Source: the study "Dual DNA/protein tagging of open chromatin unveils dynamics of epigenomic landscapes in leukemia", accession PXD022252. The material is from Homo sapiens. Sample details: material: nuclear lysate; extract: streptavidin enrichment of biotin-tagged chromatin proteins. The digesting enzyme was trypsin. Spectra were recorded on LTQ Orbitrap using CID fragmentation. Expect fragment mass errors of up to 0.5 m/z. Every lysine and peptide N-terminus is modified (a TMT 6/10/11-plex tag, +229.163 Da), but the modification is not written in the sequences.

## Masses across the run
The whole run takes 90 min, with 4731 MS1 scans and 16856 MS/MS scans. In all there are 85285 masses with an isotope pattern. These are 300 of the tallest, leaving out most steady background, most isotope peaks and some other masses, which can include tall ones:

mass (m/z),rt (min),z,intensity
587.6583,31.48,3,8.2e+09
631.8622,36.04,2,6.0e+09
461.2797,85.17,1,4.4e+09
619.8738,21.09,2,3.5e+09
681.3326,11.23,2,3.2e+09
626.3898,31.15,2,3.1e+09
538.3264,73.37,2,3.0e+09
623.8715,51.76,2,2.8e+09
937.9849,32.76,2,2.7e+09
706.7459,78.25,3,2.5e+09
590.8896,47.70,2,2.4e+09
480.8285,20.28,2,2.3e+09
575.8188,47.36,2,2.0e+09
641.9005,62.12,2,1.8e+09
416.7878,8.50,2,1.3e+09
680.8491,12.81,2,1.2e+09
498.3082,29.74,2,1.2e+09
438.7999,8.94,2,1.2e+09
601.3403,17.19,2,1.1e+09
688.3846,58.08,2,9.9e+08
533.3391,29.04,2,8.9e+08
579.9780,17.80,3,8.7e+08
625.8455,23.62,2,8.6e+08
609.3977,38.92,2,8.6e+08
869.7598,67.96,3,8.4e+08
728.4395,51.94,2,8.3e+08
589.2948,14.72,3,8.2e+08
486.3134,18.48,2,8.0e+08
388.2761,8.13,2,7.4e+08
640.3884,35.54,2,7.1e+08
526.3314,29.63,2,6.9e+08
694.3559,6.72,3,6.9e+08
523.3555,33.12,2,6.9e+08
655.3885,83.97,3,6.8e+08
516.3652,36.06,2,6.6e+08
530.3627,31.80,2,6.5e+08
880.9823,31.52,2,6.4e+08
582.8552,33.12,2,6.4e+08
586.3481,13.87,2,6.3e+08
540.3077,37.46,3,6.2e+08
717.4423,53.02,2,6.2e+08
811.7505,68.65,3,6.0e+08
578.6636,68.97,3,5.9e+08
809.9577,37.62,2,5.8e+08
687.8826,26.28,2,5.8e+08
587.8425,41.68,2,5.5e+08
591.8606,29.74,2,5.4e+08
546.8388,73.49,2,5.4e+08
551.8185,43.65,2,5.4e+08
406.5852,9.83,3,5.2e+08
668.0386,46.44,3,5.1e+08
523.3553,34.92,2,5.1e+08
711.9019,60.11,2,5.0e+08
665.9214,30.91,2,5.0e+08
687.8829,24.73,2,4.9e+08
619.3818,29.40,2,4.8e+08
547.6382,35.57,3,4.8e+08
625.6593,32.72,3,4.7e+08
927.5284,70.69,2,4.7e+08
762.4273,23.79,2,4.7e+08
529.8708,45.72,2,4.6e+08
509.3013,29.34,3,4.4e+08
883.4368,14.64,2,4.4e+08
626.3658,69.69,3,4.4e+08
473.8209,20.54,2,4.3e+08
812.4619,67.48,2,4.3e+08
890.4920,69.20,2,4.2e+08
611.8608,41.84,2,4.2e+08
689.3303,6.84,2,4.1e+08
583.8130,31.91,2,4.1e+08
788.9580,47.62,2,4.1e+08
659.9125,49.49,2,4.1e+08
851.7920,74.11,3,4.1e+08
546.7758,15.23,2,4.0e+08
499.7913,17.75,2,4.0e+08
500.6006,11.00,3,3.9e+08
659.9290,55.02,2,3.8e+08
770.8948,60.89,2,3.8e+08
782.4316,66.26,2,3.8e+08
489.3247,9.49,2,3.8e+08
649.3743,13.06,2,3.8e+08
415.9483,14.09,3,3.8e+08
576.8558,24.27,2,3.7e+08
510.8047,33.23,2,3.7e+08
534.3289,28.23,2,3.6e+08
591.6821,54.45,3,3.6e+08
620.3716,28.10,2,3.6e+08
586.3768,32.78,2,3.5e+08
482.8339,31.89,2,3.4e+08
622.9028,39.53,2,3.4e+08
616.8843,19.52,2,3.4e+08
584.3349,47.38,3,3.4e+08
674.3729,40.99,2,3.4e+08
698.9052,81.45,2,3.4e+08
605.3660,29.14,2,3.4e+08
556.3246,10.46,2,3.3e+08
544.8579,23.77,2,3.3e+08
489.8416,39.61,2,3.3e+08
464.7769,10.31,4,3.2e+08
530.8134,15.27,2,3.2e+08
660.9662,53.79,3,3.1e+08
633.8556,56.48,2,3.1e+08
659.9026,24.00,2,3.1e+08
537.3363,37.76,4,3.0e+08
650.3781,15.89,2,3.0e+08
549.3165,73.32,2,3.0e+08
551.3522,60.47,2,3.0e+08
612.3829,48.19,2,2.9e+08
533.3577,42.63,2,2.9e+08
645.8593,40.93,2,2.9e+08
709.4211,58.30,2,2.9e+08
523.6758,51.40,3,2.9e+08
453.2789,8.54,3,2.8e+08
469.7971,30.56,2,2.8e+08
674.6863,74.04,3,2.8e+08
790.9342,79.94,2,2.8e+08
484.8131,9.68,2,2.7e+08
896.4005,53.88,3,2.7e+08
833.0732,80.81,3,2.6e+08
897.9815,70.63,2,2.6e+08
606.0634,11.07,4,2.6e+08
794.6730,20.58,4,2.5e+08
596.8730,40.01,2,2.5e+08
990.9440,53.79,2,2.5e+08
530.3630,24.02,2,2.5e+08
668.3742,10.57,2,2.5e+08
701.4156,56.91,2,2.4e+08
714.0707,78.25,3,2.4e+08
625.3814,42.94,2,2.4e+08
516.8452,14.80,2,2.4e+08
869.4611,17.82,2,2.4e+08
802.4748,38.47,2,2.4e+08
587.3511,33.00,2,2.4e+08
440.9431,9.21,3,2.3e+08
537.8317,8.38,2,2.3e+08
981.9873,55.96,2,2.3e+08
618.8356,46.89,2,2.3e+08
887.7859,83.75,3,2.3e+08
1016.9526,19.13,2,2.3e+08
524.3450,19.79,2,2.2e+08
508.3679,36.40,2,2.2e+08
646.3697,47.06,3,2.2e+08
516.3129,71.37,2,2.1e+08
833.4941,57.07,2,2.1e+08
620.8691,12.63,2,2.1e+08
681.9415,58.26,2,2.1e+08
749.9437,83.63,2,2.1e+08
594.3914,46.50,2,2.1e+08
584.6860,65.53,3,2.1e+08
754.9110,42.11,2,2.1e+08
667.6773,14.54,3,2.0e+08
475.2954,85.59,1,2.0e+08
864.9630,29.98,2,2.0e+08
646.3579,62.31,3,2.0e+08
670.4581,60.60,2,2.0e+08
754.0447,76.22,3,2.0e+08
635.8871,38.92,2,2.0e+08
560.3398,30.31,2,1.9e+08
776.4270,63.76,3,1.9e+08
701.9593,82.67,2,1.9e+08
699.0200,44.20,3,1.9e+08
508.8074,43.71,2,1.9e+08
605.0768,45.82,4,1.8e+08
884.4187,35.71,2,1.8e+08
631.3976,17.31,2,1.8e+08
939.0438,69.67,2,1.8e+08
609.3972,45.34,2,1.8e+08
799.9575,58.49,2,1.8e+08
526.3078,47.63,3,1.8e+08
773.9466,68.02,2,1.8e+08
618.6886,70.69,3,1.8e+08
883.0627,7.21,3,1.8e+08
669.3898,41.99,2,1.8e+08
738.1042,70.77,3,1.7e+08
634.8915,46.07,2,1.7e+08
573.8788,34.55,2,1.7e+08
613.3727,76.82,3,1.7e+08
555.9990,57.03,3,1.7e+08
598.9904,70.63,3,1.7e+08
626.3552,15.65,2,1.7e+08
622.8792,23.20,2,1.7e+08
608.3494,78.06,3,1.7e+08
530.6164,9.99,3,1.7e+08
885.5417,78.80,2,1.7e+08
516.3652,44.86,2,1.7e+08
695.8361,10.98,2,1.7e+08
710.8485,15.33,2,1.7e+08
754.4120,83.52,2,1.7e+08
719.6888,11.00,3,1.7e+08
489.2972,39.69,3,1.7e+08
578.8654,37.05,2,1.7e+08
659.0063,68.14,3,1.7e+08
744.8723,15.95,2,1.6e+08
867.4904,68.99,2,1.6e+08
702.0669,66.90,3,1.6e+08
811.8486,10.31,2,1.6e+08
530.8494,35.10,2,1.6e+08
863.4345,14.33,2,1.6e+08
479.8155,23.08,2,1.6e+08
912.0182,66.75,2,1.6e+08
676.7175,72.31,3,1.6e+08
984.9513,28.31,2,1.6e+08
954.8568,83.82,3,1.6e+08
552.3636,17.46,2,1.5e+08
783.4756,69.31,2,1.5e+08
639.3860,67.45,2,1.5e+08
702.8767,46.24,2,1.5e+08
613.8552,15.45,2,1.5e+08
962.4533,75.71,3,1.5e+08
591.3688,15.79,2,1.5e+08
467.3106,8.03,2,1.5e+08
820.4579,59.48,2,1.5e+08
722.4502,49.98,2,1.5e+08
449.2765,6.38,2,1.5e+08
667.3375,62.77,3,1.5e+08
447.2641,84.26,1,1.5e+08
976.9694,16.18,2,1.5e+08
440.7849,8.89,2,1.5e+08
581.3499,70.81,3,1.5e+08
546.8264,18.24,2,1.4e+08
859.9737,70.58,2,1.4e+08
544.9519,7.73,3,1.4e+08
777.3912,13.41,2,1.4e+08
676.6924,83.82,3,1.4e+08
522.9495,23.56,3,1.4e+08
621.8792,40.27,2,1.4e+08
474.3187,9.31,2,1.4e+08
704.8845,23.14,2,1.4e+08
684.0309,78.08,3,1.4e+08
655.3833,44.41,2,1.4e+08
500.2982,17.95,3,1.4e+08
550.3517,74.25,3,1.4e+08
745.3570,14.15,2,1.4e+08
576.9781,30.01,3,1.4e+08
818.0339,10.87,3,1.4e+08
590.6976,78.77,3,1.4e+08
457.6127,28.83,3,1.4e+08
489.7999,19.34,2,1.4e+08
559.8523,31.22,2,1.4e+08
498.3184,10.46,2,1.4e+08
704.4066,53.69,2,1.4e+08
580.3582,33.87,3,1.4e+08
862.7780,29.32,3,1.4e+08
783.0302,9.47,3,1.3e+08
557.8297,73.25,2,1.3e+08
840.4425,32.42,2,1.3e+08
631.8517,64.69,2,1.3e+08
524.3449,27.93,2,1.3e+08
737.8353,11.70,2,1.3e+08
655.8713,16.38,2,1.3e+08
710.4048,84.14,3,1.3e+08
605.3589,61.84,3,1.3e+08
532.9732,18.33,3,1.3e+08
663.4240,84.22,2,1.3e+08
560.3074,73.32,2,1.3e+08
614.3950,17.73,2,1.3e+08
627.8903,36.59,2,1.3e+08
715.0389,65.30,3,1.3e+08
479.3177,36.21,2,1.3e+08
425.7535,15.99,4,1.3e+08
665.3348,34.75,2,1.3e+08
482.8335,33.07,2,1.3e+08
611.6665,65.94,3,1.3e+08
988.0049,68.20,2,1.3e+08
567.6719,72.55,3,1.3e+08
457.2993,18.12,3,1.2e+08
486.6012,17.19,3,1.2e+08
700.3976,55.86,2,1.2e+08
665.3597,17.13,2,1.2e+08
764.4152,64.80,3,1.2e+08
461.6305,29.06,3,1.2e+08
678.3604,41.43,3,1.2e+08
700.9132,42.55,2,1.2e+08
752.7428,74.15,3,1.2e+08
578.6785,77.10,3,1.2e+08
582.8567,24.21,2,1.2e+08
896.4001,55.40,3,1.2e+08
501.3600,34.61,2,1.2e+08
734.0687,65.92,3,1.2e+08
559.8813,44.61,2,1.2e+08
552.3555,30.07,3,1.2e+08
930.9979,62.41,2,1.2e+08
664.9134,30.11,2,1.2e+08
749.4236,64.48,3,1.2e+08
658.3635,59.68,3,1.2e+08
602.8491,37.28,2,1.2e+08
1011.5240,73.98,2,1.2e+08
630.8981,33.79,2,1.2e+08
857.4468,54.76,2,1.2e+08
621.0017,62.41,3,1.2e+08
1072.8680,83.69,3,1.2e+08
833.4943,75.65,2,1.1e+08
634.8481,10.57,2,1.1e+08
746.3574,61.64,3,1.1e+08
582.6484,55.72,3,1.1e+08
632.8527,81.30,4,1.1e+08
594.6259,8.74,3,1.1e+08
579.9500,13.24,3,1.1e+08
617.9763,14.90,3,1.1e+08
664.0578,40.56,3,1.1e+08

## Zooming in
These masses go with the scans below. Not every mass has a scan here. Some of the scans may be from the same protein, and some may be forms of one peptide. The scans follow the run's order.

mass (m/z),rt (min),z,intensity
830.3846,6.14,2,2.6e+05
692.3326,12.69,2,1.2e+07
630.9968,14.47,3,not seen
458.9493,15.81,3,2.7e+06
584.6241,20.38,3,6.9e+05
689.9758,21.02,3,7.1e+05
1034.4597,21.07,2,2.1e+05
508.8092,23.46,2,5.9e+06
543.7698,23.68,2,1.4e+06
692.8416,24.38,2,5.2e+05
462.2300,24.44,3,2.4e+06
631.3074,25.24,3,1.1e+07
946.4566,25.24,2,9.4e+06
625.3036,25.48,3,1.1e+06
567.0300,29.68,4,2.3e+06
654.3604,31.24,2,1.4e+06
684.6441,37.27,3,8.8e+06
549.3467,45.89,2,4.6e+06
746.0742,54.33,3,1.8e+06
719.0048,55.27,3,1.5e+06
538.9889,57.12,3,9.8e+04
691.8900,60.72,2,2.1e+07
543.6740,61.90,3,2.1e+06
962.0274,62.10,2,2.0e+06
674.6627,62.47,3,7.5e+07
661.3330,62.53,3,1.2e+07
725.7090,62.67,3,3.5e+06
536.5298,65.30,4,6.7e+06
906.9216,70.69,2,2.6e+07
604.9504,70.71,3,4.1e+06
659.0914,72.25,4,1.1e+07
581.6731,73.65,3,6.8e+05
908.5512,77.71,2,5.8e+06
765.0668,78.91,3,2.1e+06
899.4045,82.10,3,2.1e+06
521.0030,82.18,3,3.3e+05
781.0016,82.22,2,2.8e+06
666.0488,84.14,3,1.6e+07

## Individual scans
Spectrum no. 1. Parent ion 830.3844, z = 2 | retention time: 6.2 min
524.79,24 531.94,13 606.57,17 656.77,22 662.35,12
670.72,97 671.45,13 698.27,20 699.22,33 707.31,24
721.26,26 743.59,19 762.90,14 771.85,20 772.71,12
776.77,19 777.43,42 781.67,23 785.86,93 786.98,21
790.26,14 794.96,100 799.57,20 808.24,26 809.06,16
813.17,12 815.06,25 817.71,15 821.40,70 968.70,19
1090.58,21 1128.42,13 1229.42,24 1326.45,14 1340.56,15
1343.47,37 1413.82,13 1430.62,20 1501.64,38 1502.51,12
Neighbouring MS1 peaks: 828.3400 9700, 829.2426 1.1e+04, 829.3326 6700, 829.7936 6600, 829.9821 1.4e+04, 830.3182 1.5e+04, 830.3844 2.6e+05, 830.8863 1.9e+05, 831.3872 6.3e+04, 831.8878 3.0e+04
Proposed peptide: SNTAGSQSQVETEA + a sodium ion in place of a proton (+21.982 Da) (site open) 40%
Fragment matches: y6 at 698.27 | precursor-H2O^2+ at 821.40 | b9 at 1090.58 | y11 at 1128.42 | y12 at 1229.42 | y13-NH3 at 1326.45 | b11 at 1340.56 | y13 at 1343.47

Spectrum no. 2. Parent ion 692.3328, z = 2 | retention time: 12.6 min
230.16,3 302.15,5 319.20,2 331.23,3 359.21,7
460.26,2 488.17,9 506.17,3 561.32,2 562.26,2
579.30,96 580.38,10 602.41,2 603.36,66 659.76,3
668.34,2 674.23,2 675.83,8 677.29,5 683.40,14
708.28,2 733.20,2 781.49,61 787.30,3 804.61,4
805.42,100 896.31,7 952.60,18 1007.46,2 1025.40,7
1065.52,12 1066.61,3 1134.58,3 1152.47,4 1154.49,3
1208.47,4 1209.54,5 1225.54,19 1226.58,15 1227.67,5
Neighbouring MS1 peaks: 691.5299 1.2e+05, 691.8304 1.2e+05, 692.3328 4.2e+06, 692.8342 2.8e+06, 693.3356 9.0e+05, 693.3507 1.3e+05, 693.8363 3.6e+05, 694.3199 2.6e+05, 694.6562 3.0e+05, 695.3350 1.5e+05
Proposed peptide: EEDSDFISGR 99%
Fragment matches: y3-NH3 at 302.15 | y3 at 319.20 | a1 at 331.23 | b1 at 359.21 | a2 at 460.26 | b2 at 488.17 | y5-H2O at 561.32 | y5-NH3 at 562.26 | y5 at 579.30 | y5 isotope at 580.38 | b3 at 603.36 | y6-NH3 at 677.29 | precursor-H2O^2+ at 683.40 | y7 at 781.49 | b5-H2O at 787.30 | b5 at 805.42 | y8 at 896.31 | b6 at 952.60 | y9-H2O at 1007.46 | y9 at 1025.40 | b7 at 1065.52 | b7 isotope at 1066.61 | b8-H2O at 1134.58 | b8 at 1152.47 | b9 at 1209.54

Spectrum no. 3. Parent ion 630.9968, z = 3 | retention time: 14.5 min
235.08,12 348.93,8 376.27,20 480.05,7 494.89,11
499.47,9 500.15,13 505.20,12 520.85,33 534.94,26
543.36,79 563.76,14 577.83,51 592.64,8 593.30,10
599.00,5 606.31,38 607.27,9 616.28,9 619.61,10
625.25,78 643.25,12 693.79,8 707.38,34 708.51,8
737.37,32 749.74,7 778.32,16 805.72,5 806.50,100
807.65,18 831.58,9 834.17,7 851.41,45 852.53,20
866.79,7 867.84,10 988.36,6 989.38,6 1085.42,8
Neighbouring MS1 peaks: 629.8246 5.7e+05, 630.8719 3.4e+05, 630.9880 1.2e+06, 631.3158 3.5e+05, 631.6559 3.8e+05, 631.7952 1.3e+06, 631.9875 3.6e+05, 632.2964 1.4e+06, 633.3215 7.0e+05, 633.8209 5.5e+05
Proposed peptide: YAENVPHNMTEK 99%
Fragment matches: y1 at 376.27 | y6^2+ at 494.89 | y2 at 505.20 | b7^2+ at 520.85 | y7^2+ at 543.36 | b8^2+ at 577.83 | y8^2+ at 592.64 | b3 at 593.30 | y3 at 606.31 | y3 isotope at 607.27 | precursor-H2O^3+ at 625.25 | b9^2+ at 643.25 | b10^2+ at 693.79 | b4 at 707.38 | b4 isotope at 708.51 | y4 at 737.37 | a5 at 778.32 | b5 at 806.50 | b5 isotope at 807.65 | y5 at 851.41 | y5 isotope at 852.53 | y6 at 988.36 | y7 at 1085.42

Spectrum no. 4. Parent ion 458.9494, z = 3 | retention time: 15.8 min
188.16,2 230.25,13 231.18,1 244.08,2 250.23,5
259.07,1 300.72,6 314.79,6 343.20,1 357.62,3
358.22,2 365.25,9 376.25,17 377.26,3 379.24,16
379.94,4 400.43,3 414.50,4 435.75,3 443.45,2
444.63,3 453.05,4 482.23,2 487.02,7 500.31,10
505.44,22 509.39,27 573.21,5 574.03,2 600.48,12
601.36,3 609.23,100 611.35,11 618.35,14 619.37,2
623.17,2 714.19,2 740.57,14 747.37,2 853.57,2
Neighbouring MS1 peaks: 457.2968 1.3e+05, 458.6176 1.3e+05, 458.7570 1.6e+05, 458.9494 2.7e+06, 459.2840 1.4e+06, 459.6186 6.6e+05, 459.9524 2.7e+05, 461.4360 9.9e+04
Proposed peptide: LREELEK 50%; or IREELEK 50%
Fragment matches, assuming the first: b2^2+ at 250.23 | b3^2+ at 314.79 | b1 at 343.20 | y1-H2O at 358.22 | y4-H2O^2+ at 365.25 | y1 at 376.25 | y1 isotope at 377.26 | b4^2+ at 379.24 | b5^2+ at 435.75 | precursor-H2O^3+ at 453.05 | b2-NH3 at 482.23 | b6^2+ at 500.31 | y2 at 505.44 | a3 or y3-H2O at 600.48 | b3-NH3 at 611.35 | y3 at 618.35 | y3 isotope at 619.37 | y4 at 747.37

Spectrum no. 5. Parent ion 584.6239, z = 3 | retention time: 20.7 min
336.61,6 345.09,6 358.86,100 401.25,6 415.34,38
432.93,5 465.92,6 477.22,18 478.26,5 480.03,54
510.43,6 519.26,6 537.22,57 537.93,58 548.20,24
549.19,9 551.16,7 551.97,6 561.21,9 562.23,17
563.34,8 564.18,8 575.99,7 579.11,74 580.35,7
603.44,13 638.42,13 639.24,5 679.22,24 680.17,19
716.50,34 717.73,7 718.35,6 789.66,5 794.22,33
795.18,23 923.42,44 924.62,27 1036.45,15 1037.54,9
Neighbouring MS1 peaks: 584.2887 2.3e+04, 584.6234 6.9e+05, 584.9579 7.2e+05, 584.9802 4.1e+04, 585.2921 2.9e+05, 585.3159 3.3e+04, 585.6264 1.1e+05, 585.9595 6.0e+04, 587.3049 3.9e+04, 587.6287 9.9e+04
Proposed peptide: YSVHLEDMATNSR 99%
Fragment matches: b4^2+ at 358.86 | b5^2+ at 415.34 | y4 at 477.22 | y4 isotope at 478.26 | b6^2+ at 480.03 | b7^2+ at 537.22 | y5 at 548.20 | y5 isotope at 549.19 | b3-H2O at 561.21 | b3-NH3 at 562.23 | b3-NH3 isotope at 563.34 | b9^2+ at 638.42 | y6 at 679.22 | b4 at 716.50 | y7 at 794.22 | y8 at 923.42 | y9 at 1036.45 | y9 isotope at 1037.54

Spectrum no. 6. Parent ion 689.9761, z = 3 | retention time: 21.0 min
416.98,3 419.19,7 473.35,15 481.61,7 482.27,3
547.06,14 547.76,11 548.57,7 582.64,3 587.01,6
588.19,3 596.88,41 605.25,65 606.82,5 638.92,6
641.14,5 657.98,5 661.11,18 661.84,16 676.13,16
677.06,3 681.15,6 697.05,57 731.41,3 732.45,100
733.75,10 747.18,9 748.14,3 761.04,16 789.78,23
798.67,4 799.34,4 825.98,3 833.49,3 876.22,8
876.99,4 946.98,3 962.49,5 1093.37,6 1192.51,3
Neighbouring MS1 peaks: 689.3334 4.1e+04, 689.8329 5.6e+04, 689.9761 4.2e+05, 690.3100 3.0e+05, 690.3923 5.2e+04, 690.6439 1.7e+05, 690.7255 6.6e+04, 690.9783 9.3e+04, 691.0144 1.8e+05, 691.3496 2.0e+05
Proposed peptide: QQM(ox)AEEMVEAAGEDER 98%
Fragment matches: y3 at 419.19 | b7^2+ at 547.06 | b8^2+ at 596.88 | y5 or a3 at 605.25 | b9^2+ at 661.11 | y6 at 676.13 | y6 isotope at 677.06 | b10^2+ at 697.05 | b11^2+ at 732.45 | y7 at 747.18 | y7 isotope at 748.14 | b12^2+ at 761.04 | y8 at 876.22 | b6 at 962.49 | b7 at 1093.37 | b8 at 1192.51

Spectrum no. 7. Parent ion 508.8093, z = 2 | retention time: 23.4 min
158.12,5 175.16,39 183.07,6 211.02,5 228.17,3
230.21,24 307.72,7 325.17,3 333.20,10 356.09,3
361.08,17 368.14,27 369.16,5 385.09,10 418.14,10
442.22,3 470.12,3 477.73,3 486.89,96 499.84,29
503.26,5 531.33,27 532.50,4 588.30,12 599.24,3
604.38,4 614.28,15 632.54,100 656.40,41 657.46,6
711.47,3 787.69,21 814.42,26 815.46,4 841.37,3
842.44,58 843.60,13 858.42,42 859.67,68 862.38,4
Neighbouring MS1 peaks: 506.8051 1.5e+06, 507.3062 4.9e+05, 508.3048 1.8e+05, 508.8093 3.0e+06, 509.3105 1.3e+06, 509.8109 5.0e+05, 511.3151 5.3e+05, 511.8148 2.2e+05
Proposed peptide: MGITPLR 90%
Fragment matches: y1-NH3 at 158.12 | y1 at 175.16 | a1 at 333.20 | b1 at 361.08 | y3-NH3 at 368.14 | y3-NH3 isotope at 369.16 | y3 at 385.09 | b2 at 418.14 | precursor-H2O^2+ at 499.84 | a3 at 503.26 | b3 at 531.33 | b3 isotope at 532.50 | y5 at 599.24 | a4 at 604.38 | b4-H2O at 614.28 | b4 at 632.54 | y6 at 656.40 | y6 isotope at 657.46 | b5-H2O at 711.47 | a6 at 814.42 | b6 at 842.44 | b6 isotope at 843.60

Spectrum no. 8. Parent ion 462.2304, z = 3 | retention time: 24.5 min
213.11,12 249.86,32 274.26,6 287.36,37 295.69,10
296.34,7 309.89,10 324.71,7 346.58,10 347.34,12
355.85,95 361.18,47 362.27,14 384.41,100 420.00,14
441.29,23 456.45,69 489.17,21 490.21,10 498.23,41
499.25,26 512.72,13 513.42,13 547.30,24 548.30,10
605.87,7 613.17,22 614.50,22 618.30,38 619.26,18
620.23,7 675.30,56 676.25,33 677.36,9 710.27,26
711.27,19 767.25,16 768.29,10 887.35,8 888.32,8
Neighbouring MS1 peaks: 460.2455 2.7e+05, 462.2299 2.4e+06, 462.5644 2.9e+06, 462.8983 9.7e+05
Proposed peptide: MWAGPDHWR 99%
Fragment matches: y3^2+ at 249.86 | y5^2+ at 355.85 | y2 or b1 at 361.18 | y6^2+ at 384.41 | y7^2+ at 420.00 | precursor-H2O^3+ at 456.45 | y3 at 498.23 | y8^2+ or b7^2+ at 512.72 | b2 at 547.30 | b2 isotope at 548.30 | b8^2+ at 605.87 | y4 at 613.17 | b3 at 618.30 | b3 isotope at 619.26 | b4 at 675.30 | y5 at 710.27 | y6 at 767.25 | b6 at 887.35

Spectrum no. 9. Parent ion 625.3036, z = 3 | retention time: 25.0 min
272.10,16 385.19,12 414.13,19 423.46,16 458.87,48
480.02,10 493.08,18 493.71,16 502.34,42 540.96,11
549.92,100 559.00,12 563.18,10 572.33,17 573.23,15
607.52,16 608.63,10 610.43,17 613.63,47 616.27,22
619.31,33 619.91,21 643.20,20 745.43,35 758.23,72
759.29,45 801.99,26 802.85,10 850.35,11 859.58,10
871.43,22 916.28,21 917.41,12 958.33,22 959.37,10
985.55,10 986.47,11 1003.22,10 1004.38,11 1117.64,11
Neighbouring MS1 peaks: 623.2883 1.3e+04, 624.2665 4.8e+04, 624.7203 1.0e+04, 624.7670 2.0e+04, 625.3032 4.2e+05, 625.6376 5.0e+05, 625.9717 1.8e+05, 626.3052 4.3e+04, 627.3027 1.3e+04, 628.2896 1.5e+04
Proposed peptide: DVQGTDASLDEELD(-h2o)R 90%
Fragment matches: y2 at 272.10 | y3 at 385.19 | b7^2+ at 458.87 | y8^2+ at 480.02 | b8^2+ at 502.34 | b9-H2O^2+ at 549.92 | b9^2+ at 559.00 | b3 at 572.33 | b10^2+ at 616.27 | precursor-H2O^3+ at 619.31 | y5 at 643.20 | b12^2+ at 745.43 | y6 at 758.23 | y6 isotope at 759.29 | b13^2+ at 801.99 | b14^2+ at 850.35 | y7 at 871.43 | b7 at 916.28 | b7 isotope at 917.41 | y8 at 958.33 | y8 isotope at 959.37

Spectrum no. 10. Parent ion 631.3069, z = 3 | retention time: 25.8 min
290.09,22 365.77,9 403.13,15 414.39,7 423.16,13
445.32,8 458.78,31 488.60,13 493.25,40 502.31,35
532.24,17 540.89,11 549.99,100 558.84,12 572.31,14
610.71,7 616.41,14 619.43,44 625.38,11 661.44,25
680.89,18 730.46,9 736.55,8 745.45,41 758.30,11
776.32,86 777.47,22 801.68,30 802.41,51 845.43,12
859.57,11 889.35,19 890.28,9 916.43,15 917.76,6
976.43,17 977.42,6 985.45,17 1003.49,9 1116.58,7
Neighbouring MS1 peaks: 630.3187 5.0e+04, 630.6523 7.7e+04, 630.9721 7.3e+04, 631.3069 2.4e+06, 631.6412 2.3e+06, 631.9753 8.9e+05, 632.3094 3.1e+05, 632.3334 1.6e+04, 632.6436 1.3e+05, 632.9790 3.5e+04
Compared with scan 9, the neutral mass is about 18.01 Da heavier. The peaks in common include that scan's b3, b7, b7^2+, b8^2+, b9^2+, b10^2+, b12^2+ and b13^2+. Moved by the same mass, divided by the ion's charge: scan 9's b14^2+ to 859.57, y2 to 290.09, y3 to 403.13, y6 to 776.32, y7 to 889.35.
Proposed peptide: DVQGTDASLDEELDR 99%
Fragment matches: y2 at 290.09 | b5^2+ at 365.77 | y3 at 403.13 | b6^2+ at 423.16 | y7^2+ at 445.32 | b7^2+ at 458.78 | y8^2+ at 488.60 | b8-H2O^2+ at 493.25 | b8^2+ at 502.31 | y4 at 532.24 | b9-H2O^2+ at 549.99 | b9^2+ at 558.84 | b3 at 572.31 | b10^2+ at 616.41 | precursor-H2O^3+ at 625.38 | b11^2+ at 680.89 | b5 at 730.46 | b12-H2O^2+ at 736.55 | b12^2+ at 745.45 | y6-H2O at 758.30 | y6 at 776.32 | y6 isotope at 777.47 | b13^2+ at 801.68 | b6 at 845.43 | b14^2+ at 859.57 | y7 at 889.35 | y7 isotope at 890.28 | b7 at 916.43 | y8 at 976.43 | y8 isotope at 977.42 | b8-H2O at 985.45 | b8 at 1003.49 | b9 at 1116.58

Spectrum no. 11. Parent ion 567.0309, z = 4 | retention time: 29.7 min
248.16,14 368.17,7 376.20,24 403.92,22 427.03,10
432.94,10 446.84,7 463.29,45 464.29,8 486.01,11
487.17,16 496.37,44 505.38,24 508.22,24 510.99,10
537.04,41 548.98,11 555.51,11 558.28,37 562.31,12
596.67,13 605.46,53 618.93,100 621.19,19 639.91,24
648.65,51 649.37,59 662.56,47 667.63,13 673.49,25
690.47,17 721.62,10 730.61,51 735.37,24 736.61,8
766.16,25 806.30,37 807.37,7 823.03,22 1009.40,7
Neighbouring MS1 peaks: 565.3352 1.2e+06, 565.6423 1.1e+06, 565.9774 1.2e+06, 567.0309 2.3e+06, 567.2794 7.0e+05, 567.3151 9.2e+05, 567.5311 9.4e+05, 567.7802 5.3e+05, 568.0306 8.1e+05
Proposed peptide: no confident match

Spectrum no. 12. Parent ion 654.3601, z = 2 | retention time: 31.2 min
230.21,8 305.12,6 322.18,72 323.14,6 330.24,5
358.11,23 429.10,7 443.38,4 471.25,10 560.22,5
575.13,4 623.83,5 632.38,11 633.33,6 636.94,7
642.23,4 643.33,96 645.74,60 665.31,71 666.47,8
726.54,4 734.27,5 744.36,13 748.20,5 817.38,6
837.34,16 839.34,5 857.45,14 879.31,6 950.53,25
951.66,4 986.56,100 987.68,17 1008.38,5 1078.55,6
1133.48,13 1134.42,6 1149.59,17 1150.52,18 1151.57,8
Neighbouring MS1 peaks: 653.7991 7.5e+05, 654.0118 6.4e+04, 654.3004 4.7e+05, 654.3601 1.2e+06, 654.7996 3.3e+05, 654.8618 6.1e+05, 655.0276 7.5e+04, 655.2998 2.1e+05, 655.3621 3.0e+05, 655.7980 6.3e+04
Proposed peptide: QIGDTIEFR 99%
Fragment matches: y2-NH3 at 305.12 | y2 at 322.18 | a1 at 330.24 | b1 at 358.11 | a2 at 443.38 | b2 at 471.25 | b4 at 643.33 | precursor-H2O^2+ at 645.74 | y5 at 665.31 | y5 isotope at 666.47 | b5 at 744.36 | y7 at 837.34 | b6-H2O at 839.34 | b6 at 857.45 | y8 at 950.53 | y8 isotope at 951.66 | b7 at 986.56 | b7 isotope at 987.68 | b8 at 1133.48 | b8 isotope at 1134.42

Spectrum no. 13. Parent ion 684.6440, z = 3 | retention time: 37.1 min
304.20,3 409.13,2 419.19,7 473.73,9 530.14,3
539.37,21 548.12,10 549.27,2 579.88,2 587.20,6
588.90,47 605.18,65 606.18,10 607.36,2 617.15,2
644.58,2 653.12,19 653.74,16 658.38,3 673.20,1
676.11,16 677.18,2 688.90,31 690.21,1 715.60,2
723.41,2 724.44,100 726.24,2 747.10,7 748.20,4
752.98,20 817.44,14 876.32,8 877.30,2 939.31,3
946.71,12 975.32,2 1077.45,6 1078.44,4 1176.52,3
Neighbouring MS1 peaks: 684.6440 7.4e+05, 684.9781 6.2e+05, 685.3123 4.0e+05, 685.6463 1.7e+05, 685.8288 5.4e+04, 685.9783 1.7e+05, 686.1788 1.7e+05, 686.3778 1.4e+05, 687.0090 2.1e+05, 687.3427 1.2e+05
Compared with scan 6, this peptide measures about 16.00 Da lighter. The peaks in common include scan 6's y3, y6, y7 and y8. Moved by the same mass, divided by the ion's charge: that scan's b7 to 1077.45, b7^2+ to 539.37, b8 to 1176.52, b8^2+ to 588.90, b9^2+ to 653.12.
Proposed peptide: QQMAEEMVEAAGEDER 99%
Fragment matches: y2 at 304.20 | y3 at 419.19 | b6^2+ at 473.73 | y4-H2O at 530.14 | b7^2+ at 539.37 | y4 at 548.12 | y4 isotope at 549.27 | b8-H2O^2+ at 579.88 | y5-H2O at 587.20 | b8^2+ at 588.90 | y5 at 605.18 | y5 isotope at 606.18 | b3 at 617.15 | b9^2+ at 653.12 | y6-H2O at 658.38 | y6 at 676.11 | y6 isotope at 677.18 | b10^2+ at 688.90 | b11^2+ at 724.44 | y7 at 747.10 | y7 isotope at 748.20 | b12^2+ at 752.98 | b5 or b13^2+ at 817.44 | y8 at 876.32 | y8 isotope at 877.30 | b15^2+ at 939.31 | y9 at 975.32 | b7 at 1077.45 | b7 isotope at 1078.44 | b8 at 1176.52

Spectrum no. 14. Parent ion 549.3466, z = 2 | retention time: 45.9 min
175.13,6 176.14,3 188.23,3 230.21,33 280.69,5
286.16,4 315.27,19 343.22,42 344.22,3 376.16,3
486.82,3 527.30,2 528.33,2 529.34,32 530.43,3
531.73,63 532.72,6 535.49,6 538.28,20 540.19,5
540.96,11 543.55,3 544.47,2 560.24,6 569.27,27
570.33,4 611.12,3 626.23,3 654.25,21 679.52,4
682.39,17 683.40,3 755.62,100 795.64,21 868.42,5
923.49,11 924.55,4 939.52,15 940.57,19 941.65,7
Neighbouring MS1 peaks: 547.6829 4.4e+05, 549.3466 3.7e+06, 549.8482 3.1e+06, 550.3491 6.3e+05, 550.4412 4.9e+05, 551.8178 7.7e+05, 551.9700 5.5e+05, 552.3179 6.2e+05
Proposed peptide: LEPLLQR 80%; or LEPILQR 15%
Fragment matches, assuming the first: y1 at 175.13 | y2-NH3 at 286.16 | a1 at 315.27 | b1 at 343.22 | y4 at 529.34 | y4 isotope at 530.43 | b3 at 569.27 | b3 isotope at 570.33 | y5 at 626.23 | b4 at 682.39 | b4 isotope at 683.40 | y6 at 755.62 | b5 at 795.64 | b6 at 923.49 | b6 isotope at 924.55

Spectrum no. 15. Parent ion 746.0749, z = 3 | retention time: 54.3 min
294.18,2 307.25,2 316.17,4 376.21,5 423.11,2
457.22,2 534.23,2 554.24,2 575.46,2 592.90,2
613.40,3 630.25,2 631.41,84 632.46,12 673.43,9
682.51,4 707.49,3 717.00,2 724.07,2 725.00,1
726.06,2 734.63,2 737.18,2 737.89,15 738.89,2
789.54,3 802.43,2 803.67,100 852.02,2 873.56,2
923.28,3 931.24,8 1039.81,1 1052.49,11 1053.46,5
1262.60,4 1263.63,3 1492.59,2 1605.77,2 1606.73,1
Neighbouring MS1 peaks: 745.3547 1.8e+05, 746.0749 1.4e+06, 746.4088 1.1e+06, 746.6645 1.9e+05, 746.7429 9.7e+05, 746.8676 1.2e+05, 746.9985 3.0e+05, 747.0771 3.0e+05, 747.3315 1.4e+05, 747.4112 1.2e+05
Proposed peptide: NLSYSEEPITEIPGTK 99%
Fragment matches: y1 at 376.21 | y3 at 534.23 | y9^2+ at 592.90 | y4-H2O at 613.40 | y4 at 631.41 | y4 isotope at 632.46 | b10-H2O^2+ at 673.43 | b10^2+ at 682.51 | b4 at 707.49 | b11-H2O^2+ at 737.89 | b12^2+ at 803.67 | b6 at 923.28 | b15^2+ at 931.24 | b7 at 1052.49 | b7 isotope at 1053.46 | b9 at 1262.60 | b9 isotope at 1263.63 | b12 at 1605.77 | b12 isotope at 1606.73

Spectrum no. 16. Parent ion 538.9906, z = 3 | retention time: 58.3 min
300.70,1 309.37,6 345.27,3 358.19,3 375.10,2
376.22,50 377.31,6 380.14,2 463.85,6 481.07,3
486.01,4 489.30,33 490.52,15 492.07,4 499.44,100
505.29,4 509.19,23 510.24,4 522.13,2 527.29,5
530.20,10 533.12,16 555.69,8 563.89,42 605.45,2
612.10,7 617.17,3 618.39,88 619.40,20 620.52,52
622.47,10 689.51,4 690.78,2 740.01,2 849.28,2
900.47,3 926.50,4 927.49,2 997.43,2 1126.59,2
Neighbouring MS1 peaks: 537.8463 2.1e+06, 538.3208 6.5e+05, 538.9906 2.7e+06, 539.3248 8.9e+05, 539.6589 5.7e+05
Proposed peptide: FQIPPNAELK 99%
Fragment matches: y4^2+ at 345.27 | y1 at 376.22 | b6^2+ at 463.85 | y2 at 489.30 | y7^2+ or b7^2+ at 499.44 | b2 at 505.29 | precursor-H2O^3+ at 533.12 | b8^2+ at 563.89 | y3 or b3 at 618.39 | b9^2+ at 620.52 | y4 at 689.51 | y6 at 900.47 | b6 at 926.50 | b6 isotope at 927.49 | b8 at 1126.59

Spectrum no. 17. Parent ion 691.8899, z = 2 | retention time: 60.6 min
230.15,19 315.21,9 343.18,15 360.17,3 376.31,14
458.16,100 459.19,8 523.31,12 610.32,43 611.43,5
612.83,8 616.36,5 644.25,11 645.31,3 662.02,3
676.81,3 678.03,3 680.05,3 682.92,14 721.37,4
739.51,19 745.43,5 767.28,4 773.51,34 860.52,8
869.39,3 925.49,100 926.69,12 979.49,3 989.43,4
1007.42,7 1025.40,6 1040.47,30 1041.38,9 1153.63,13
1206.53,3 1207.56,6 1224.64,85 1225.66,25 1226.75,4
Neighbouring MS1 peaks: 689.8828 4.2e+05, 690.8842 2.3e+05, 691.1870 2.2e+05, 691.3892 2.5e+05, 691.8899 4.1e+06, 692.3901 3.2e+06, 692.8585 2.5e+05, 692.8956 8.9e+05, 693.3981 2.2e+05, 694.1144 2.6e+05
Proposed peptide: LDWESFK 99%
Fragment matches: a1 at 315.21 | b1 at 343.18 | y1 at 376.31 | b2 at 458.16 | b2 isotope at 459.19 | y2 at 523.31 | y3 at 610.32 | y3 isotope at 611.43 | a3 at 616.36 | b3 at 644.25 | b3 isotope at 645.31 | precursor-H2O^2+ at 682.92 | y4-H2O at 721.37 | y4 at 739.51 | a4 at 745.43 | b4 at 773.51 | b5 at 860.52 | y5 at 925.49 | y5 isotope at 926.69 | a6 at 979.49 | b6-H2O at 989.43 | b6 at 1007.42 | y6 at 1040.47 | y6 isotope at 1041.38

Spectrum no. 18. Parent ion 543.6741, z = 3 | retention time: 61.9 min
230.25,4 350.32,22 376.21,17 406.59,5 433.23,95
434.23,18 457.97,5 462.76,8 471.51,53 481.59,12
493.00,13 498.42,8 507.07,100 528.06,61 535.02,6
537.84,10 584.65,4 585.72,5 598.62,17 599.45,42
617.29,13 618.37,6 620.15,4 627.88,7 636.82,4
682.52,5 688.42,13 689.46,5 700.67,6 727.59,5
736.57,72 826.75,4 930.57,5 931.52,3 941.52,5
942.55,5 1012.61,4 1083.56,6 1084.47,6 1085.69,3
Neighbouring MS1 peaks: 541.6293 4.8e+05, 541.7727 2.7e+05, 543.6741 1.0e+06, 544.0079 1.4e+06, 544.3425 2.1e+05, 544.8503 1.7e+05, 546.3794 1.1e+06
Proposed peptide: LRAELEAALGK 99%
Fragment matches: b4^2+ at 350.32 | y1 at 376.21 | y2 at 433.23 | y2 isotope at 434.23 | b6-NH3^2+ or b6-H2O^2+ at 462.76 | b6^2+ at 471.51 | b7^2+ at 507.07 | precursor-H2O^3+ at 537.84 | b9^2+ at 598.62 | y4 at 617.29 | y5 at 688.42 | y5 isotope at 689.46 | y7 at 930.57 | y7 isotope at 931.52 | b6 at 941.52 | b7 at 1012.61 | b8 at 1083.56

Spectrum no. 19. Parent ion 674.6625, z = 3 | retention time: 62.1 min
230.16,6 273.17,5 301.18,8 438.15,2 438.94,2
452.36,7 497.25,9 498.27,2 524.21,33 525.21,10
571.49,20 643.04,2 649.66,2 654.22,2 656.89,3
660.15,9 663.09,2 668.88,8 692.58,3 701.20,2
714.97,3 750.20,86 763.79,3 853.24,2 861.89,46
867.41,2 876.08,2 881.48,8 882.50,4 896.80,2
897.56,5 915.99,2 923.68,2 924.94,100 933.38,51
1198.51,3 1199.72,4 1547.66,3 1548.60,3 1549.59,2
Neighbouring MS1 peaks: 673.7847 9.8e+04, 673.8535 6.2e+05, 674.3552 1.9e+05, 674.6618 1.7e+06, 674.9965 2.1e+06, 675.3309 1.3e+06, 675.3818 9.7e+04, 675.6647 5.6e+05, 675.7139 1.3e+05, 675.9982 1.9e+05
Proposed peptide: not identified

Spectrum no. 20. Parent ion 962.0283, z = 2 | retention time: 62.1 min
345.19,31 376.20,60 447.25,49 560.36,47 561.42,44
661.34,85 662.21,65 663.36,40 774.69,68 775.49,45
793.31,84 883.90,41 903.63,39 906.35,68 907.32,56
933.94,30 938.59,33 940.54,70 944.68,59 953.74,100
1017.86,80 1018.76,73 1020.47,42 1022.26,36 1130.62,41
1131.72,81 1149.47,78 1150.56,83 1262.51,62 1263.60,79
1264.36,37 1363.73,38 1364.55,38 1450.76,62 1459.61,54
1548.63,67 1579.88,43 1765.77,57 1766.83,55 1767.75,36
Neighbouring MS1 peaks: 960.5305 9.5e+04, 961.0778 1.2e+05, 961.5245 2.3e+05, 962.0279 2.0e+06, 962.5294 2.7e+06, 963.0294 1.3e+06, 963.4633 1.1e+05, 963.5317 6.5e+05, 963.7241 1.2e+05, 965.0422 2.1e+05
Proposed peptide: DESTMINEITLAK 99%
Fragment matches: b1 at 345.19 | y1 at 376.20 | y2 at 447.25 | y3 at 560.36 | y4 at 661.34 | b5 at 793.31 | y6 at 903.63 | b6 at 906.35 | b7 at 1020.47 | y8 at 1130.62 | b8 at 1149.47 | b9 at 1262.51 | b10 at 1363.73 | b10 isotope at 1364.55

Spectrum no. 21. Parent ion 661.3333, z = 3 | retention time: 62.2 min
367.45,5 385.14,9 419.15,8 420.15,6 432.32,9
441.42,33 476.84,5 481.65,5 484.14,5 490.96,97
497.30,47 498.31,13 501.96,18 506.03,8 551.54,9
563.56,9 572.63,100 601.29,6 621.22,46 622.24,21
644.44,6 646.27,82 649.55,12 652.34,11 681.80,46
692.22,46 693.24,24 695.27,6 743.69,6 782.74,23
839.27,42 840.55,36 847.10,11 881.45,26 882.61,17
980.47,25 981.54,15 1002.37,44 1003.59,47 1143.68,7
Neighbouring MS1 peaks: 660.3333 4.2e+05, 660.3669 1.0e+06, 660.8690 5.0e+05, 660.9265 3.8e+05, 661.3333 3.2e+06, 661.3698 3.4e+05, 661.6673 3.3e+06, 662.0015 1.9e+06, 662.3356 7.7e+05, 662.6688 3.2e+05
Proposed peptide: APVPTGEVYFADSFD(-h2o)R 55%; or APVPTGEVYFADS(-h2o)FDR 20%; or APVPTGEVYFAD(-h2o)SFDR 10%
Fragment matches, assuming the first: y3 at 419.15 | b7^2+ at 441.42 | b8-H2O^2+ at 481.65 | b8^2+ at 490.96 | b3 at 497.30 | b3 isotope at 498.31 | y8^2+ at 501.96 | y9^2+ at 551.54 | b9^2+ at 572.63 | y5 at 621.22 | y5 isotope at 622.24 | y11^2+ at 644.44 | b10^2+ at 646.27 | b11^2+ at 681.80 | y6 at 692.22 | y6 isotope at 693.24 | y13^2+ at 743.69 | b13^2+ at 782.74 | y7 at 839.27 | b14-H2O^2+ at 847.10 | b7 at 881.45 | b7 isotope at 882.61 | b8 at 980.47 | b8 isotope at 981.54 | y8 at 1002.37 | b9 at 1143.68

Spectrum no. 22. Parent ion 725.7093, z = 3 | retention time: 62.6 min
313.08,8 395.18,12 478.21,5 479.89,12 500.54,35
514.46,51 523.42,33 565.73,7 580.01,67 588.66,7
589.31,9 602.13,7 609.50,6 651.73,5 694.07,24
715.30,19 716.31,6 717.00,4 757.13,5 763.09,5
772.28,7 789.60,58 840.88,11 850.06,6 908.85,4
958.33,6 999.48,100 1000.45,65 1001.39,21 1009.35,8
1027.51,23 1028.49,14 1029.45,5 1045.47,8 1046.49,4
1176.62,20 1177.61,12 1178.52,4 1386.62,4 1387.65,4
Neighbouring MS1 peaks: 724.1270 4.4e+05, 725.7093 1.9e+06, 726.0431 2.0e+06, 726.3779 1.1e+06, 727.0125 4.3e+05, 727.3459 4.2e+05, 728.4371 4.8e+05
Proposed peptide: SVDAIGGESMPIPTIDTSR 90%
Fragment matches: y7^2+ at 395.18 | y4 at 478.21 | b8^2+ at 479.89 | y9^2+ at 500.54 | b9-H2O^2+ at 514.46 | b9^2+ at 523.42 | y10^2+ at 565.73 | b10-H2O^2+ at 580.01 | b10^2+ at 588.66 | b4 at 602.13 | y11^2+ at 609.50 | b12^2+ at 694.07 | b5 at 715.30 | b5 isotope at 716.31 | y7 at 789.60 | b15-H2O^2+ or b15-NH3^2+ at 840.88 | b8 at 958.33 | y9 at 999.48 | y9 isotope at 1000.45 | b9-H2O at 1027.51 | b9-H2O isotope at 1028.49 | b9 at 1045.47 | b9 isotope at 1046.49 | b10 at 1176.62 | b10 isotope at 1177.61 | b12 at 1386.62 | b12 isotope at 1387.65

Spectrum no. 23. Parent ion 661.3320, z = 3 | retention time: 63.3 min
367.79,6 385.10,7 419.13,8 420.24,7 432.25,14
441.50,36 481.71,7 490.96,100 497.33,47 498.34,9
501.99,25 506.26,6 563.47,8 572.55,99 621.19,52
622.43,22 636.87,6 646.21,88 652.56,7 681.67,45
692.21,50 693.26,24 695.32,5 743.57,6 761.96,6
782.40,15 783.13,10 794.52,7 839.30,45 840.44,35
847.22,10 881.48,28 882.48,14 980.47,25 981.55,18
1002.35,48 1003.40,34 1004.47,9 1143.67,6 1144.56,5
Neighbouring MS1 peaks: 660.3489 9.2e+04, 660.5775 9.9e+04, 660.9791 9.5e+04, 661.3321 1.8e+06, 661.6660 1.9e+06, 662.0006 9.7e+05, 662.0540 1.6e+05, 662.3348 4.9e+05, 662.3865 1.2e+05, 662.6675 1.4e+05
Proposed peptide: APVPTGEVYFADSFD(-h2o)R 75%; or APVPTGEVYFADS(-h2o)FDR 10%
Fragment matches, assuming the first: y3 at 419.13 | b8-H2O^2+ at 481.71 | b8^2+ at 490.96 | b3 at 497.33 | b3 isotope at 498.34 | y8^2+ at 501.99 | y4 at 506.26 | b9-H2O^2+ at 563.47 | b9^2+ at 572.55 | y5 at 621.19 | b10-H2O^2+ at 636.87 | b10^2+ at 646.21 | b11^2+ at 681.67 | y6 at 692.21 | y6 isotope at 693.26 | b5 at 695.32 | y13^2+ at 743.57 | b13^2+ at 782.40 | y7 at 839.30 | b7 at 881.48 | b7 isotope at 882.48 | b8 at 980.47 | b8 isotope at 981.55 | y8 at 1002.35 | y8 isotope at 1003.40 | b9 at 1143.67 | b9 isotope at 1144.56

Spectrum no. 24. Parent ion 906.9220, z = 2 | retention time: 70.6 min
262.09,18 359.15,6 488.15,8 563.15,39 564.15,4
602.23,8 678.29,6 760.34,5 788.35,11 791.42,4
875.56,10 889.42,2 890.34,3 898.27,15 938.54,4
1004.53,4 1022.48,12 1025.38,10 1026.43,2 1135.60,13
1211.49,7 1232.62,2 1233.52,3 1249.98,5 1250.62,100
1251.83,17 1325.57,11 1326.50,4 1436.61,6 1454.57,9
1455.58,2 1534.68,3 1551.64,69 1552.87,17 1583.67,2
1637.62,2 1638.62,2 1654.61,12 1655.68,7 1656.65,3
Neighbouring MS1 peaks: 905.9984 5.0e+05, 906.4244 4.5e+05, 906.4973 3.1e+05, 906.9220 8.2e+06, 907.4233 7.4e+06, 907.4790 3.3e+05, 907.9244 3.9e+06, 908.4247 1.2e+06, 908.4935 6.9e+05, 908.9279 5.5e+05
Proposed peptide: EENWSFLDWDSR 99%
Fragment matches: y2 at 262.09 | b2 at 488.15 | y4 at 563.15 | y4 isotope at 564.15 | b3 at 602.23 | y5 at 678.29 | a4 at 760.34 | b4 at 788.35 | y6 at 791.42 | b5 at 875.56 | y7 at 938.54 | b6-H2O at 1004.53 | b6 at 1022.48 | y8 at 1025.38 | y8 isotope at 1026.43 | b7 at 1135.60 | y9 at 1211.49 | b8-H2O at 1232.62 | b8-NH3 at 1233.52 | b8 at 1250.62 | y10 at 1325.57 | y10 isotope at 1326.50 | y11 at 1454.57 | y11 isotope at 1455.58 | b10-NH3 at 1534.68 | b10 at 1551.64

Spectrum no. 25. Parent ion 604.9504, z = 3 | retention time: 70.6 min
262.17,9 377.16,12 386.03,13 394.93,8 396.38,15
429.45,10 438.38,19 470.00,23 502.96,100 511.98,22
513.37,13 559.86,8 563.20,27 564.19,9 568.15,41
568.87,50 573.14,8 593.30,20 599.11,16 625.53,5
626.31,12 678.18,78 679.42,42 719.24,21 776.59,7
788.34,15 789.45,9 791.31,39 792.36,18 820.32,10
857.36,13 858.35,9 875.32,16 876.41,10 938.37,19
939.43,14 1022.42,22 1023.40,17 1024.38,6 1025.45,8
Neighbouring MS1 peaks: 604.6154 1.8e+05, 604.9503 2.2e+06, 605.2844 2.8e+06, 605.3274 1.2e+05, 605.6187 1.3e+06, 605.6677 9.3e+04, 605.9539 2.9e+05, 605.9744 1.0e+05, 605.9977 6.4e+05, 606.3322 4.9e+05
Same neutral mass as scan 24, at another charge and at about the same time. Shared peaks include scan 24's b5, b6, y2, y4, y5, y6, y7 and y8.
Proposed peptide: EENWSFLDWDSR 99%
Fragment matches: y2 at 262.17 | y3 at 377.16 | b4^2+ at 394.93 | y6^2+ at 396.38 | y7^2+ at 470.00 | b6-H2O^2+ at 502.96 | b6^2+ at 511.98 | y8^2+ at 513.37 | y4 at 563.20 | y4 isotope at 564.19 | b7^2+ at 568.15 | precursor-H2O^3+ at 599.11 | y5 at 678.18 | b10^2+ at 776.59 | b4 at 788.34 | b4 isotope at 789.45 | y6 at 791.31 | y6 isotope at 792.36 | b11^2+ at 820.32 | b5-H2O at 857.36 | b5 at 875.32 | b5 isotope at 876.41 | y7 at 938.37 | y7 isotope at 939.43 | b6 at 1022.42 | b6 isotope at 1023.40 | y8 at 1025.45

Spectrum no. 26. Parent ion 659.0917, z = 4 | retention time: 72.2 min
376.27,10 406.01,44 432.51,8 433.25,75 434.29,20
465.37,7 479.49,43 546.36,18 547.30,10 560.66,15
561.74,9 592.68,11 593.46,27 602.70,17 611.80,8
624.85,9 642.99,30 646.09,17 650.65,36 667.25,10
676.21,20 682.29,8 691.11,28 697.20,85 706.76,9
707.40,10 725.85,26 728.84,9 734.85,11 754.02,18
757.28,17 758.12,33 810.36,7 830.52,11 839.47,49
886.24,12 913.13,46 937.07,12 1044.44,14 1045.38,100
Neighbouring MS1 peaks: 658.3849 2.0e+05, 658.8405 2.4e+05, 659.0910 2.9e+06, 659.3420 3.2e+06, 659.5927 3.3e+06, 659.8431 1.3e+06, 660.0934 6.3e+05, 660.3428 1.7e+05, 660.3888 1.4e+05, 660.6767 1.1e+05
Proposed peptide: HTDVQFYTEVGEITTDLGK plus a sodium ion in place of a proton (+21.982 Da), site not determined 90%
Fragment matches: y1 at 376.27 | b5^2+ at 406.01 | y6^2+ at 432.51 | y2 at 433.25 | y2 isotope at 434.29 | b6^2+ at 479.49 | y3 at 546.36 | y9^2+ at 592.68 | b8^2+ at 611.80 | b9^2+ at 676.21 | b4 at 682.29 | y11^2+ at 706.76 | b10^2+ at 725.85 | b11^2+ at 754.02 | y12^2+ at 757.28 | b5 at 810.36 | b13^2+ at 886.24 | b16^2+ at 1044.44

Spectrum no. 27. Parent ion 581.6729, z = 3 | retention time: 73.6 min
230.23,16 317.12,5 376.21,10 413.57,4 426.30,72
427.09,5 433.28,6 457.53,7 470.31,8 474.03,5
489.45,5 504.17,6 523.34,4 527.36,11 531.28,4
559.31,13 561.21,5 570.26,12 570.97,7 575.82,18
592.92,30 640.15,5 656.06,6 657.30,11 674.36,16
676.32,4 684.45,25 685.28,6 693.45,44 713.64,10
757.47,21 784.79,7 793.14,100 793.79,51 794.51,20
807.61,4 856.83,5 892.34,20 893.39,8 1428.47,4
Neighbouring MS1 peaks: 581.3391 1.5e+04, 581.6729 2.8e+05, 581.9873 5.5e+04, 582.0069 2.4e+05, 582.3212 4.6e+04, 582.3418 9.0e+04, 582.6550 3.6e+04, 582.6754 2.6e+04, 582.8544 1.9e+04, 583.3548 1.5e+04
Proposed peptide: none found

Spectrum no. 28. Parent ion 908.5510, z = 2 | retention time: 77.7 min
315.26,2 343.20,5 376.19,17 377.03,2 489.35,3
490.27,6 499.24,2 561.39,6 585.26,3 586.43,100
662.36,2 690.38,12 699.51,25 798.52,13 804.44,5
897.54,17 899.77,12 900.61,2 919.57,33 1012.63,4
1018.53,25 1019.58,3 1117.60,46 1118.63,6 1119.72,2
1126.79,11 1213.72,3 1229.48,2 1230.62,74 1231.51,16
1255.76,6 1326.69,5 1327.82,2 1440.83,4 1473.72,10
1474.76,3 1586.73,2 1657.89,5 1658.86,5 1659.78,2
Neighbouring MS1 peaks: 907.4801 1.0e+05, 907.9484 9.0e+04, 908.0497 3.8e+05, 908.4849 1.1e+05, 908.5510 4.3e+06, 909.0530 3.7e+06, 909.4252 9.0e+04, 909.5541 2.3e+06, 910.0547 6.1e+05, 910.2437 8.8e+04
Proposed peptide: IFAENDVVIPLK 99%
Fragment matches: a1 at 315.26 | b1 at 343.20 | y1 at 376.19 | y1 isotope at 377.03 | y2 at 489.35 | b2 at 490.27 | b3 at 561.39 | y3 at 586.43 | a4 at 662.36 | b4 at 690.38 | y4 at 699.51 | y5 at 798.52 | b5 at 804.44 | y6 at 897.54 | precursor-H2O^2+ at 899.77 | b6 at 919.57 | y7 at 1012.63 | b7 at 1018.53 | b7 isotope at 1019.58 | b8 at 1117.60 | b8 isotope at 1118.63 | y8 at 1126.79 | b9-NH3 at 1213.72 | b9 at 1230.62 | b9 isotope at 1231.51 | y9 at 1255.76 | y10 at 1326.69 | b11 at 1440.83 | y11 at 1473.72 | y11 isotope at 1474.76

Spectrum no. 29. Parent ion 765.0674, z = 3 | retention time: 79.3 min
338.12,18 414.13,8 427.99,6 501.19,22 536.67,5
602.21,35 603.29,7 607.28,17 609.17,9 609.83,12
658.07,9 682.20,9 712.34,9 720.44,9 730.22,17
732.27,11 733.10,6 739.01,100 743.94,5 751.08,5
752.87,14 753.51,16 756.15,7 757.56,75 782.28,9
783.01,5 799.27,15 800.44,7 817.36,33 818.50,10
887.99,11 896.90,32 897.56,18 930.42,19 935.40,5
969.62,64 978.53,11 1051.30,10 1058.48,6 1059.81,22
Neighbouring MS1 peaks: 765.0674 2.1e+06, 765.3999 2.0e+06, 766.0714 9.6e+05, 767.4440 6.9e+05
Proposed peptide: ALPFVPMSYQLSQTYYR 99%
Fragment matches: y2 at 338.12 | b2 at 414.13 | y3 at 501.19 | b8^2+ at 536.67 | y4 at 602.21 | y4 isotope at 603.29 | b10^2+ at 682.20 | y11^2+ at 720.44 | y5 at 730.22 | b11^2+ at 739.01 | b5 at 757.56 | b12^2+ at 782.28 | y6-H2O at 799.27 | y6-H2O isotope at 800.44 | y6 at 817.36 | b14-H2O^2+ at 887.99 | b14^2+ at 896.90 | y7 at 930.42 | b15-H2O^2+ at 969.62 | b15^2+ at 978.53 | y8 at 1058.48

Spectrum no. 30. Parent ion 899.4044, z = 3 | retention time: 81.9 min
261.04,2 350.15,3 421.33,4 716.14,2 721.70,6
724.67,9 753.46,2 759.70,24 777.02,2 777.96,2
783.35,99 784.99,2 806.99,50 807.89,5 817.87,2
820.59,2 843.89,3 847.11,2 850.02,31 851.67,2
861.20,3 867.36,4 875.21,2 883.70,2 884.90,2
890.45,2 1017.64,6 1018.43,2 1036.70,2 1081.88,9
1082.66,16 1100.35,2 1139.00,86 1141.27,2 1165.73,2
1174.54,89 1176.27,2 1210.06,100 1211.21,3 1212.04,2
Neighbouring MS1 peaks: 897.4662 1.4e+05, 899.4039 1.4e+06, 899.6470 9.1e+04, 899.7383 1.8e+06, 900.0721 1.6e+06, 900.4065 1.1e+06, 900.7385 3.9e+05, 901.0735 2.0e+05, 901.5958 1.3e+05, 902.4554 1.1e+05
Proposed peptide: QQMAEEMVEAAGEDERELAAEM 65%
Fragment matches: y2-H2O at 261.04 | y3 at 350.15 | y4 at 421.33 | b11^2+ at 724.67 | b16^2+ at 1017.64 | b17^2+ at 1081.88 | b18^2+ at 1139.00 | b19^2+ at 1174.54

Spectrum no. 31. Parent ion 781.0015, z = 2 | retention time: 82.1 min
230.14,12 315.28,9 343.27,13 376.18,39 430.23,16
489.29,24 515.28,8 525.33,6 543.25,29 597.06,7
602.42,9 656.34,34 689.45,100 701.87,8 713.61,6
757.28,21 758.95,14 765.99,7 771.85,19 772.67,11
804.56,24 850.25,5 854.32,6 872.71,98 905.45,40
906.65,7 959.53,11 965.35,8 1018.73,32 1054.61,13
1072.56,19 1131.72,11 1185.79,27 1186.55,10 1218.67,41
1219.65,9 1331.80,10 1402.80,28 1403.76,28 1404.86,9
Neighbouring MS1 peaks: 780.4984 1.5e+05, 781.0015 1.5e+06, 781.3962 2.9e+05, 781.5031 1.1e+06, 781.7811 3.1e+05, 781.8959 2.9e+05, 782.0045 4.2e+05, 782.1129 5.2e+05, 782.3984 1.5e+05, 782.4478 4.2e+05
Proposed peptide: ISLLTDSLLK 99%
Fragment matches: a1 at 315.28 | b1 at 343.27 | y1 at 376.18 | b2 at 430.23 | y2 at 489.29 | a3 at 515.28 | b3-H2O at 525.33 | b3 at 543.25 | y3 at 602.42 | b4 at 656.34 | y4 at 689.45 | b5 at 757.28 | precursor-H2O^2+ at 771.85 | y5 at 804.56 | b6-H2O at 854.32 | b6 at 872.71 | y6 at 905.45 | y6 isotope at 906.65 | b7 at 959.53 | y7 at 1018.73 | b8-H2O at 1054.61 | b8 at 1072.56 | y8 at 1131.72 | b9 at 1185.79 | y9 at 1218.67 | y9 isotope at 1219.65

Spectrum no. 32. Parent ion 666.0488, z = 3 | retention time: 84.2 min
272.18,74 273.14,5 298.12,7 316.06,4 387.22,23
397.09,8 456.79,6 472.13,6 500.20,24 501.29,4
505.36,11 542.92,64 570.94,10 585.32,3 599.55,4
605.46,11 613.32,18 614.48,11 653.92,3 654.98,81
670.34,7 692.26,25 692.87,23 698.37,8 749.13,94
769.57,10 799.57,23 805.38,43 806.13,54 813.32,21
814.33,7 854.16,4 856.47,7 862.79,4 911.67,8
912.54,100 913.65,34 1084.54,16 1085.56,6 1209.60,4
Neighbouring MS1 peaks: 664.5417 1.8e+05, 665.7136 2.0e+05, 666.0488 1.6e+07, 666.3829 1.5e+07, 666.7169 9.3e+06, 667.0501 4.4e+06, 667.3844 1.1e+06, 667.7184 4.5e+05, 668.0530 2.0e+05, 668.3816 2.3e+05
Proposed peptide: ILDIDIPMSVGIIDPR 99%
Fragment matches: y2 at 272.18 | y3 at 387.22 | b6^2+ at 456.79 | y4 at 500.20 | y4 isotope at 501.29 | b7^2+ at 505.36 | y10^2+ at 542.92 | b8^2+ at 570.94 | y11^2+ at 599.55 | b9-H2O^2+ at 605.46 | y5 at 613.32 | b10-H2O^2+ at 654.98 | y6 at 670.34 | b11^2+ at 692.26 | b12^2+ at 749.13 | y7 at 769.57 | b5 at 799.57 | b13^2+ at 805.38 | b14-H2O^2+ at 854.16 | y8 at 856.47 | b15^2+ at 911.67 | b6 at 912.54 | b6 isotope at 913.65 | y10 at 1084.54 | y10 isotope at 1085.56 | b9-H2O at 1209.60

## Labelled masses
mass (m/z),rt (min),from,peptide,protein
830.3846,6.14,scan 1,"SNTAGSQSQVETEA, carrying a sodium ion in place of a proton (+21.982 Da) at an undetermined site (only a guess)","FKBP4, if the peptide is right"
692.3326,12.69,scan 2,EEDSDFISGR,SPEN
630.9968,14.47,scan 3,YAENVPHNMTEK,GTF2H1
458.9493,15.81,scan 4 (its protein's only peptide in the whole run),LREELEK (I or L uncertain),SEMA4C (or a close relative) (rests on one peptide)
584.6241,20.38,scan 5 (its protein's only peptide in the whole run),YSVHLEDMATNSR,VEZT (rests on one peptide)
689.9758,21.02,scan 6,QQM(ox)AEEMVEAAGEDER,SF3B3
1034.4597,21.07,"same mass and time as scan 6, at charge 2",QQM(ox)AEEMVEAAGEDER,SF3B3
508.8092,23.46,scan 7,MGITPLR,GTF3C1 (or a close relative)
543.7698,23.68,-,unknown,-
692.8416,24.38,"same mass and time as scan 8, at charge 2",MWAGPDHWR,NCAPH
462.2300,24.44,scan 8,MWAGPDHWR,NCAPH
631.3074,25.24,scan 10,DVQGTDASLDEELDR,STOML2
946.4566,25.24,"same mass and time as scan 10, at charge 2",DVQGTDASLDEELDR,STOML2
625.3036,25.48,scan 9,DVQGTDASLDEELD(-h2o)R,STOML2
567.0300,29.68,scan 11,unknown,-
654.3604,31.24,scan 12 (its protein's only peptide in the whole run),QIGDTIEFR,CYB5R3 (rests on one peptide)
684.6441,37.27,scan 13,QQMAEEMVEAAGEDER,SF3B3
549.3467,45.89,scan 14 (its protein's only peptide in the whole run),LEPLLQR (I or L uncertain),GALNT12 (or a close relative) (rests on one peptide)
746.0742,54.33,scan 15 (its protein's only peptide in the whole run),NLSYSEEPITEIPGTK,TPMT (rests on one peptide)
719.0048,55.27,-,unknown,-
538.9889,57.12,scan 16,FQIPPNAELK,FKBP4
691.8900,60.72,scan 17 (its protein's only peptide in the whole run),LDWESFK,CFDP1 (rests on one peptide)
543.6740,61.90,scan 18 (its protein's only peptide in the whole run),LRAELEAALGK,VMA12 (rests on one peptide)
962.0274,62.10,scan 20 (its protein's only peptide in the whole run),DESTMINEITLAK,PRR14L (rests on one peptide)
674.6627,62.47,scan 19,unknown,-
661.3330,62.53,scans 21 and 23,APVPTGEVYFADSFD(-h2o)R (site uncertain),CANX
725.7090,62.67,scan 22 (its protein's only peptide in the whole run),SVDAIGGESMPIPTIDTSR,PAPOLG (rests on one peptide)
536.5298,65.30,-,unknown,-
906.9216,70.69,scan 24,EENWSFLDWDSR,SPEN
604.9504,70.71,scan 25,EENWSFLDWDSR,SPEN
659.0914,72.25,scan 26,"HTDVQFYTEVGEITTDLGK plus a sodium ion in place of a proton (+21.982 Da), site not determined",SUPT16H
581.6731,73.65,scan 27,unknown,-
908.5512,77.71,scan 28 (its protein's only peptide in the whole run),IFAENDVVIPLK,CMBL (rests on one peptide)
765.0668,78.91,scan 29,ALPFVPMSYQLSQTYYR,GTF3C1
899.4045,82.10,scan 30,QQMAEEMVEAAGEDERELAAEM (uncertain),"SF3B3, if the peptide is right"
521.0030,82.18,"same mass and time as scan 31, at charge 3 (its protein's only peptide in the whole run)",ISLLTDSLLK,CEP350 (rests on one peptide)
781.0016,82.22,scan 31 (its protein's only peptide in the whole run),ISLLTDSLLK,CEP350 (rests on one peptide)
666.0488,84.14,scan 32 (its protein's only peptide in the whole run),ILDIDIPMSVGIIDPR,TFCP2 (rests on one peptide)

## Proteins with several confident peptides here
- Scans 2, 24 and 25: 2 peptides of Msx2-interacting protein (SPEN, Q96T58). These scans cover residues 1459-1470 and 1550-1559 of its 3664 residues.
- Scans 7 and 29: 2 peptides of General transcription factor 3C polypeptide 1 (GTF3C1, Q12789). These scans cover residues 771-777 and 1493-1509 of its 2109 residues. 1 of the peptides could also come from a close relative.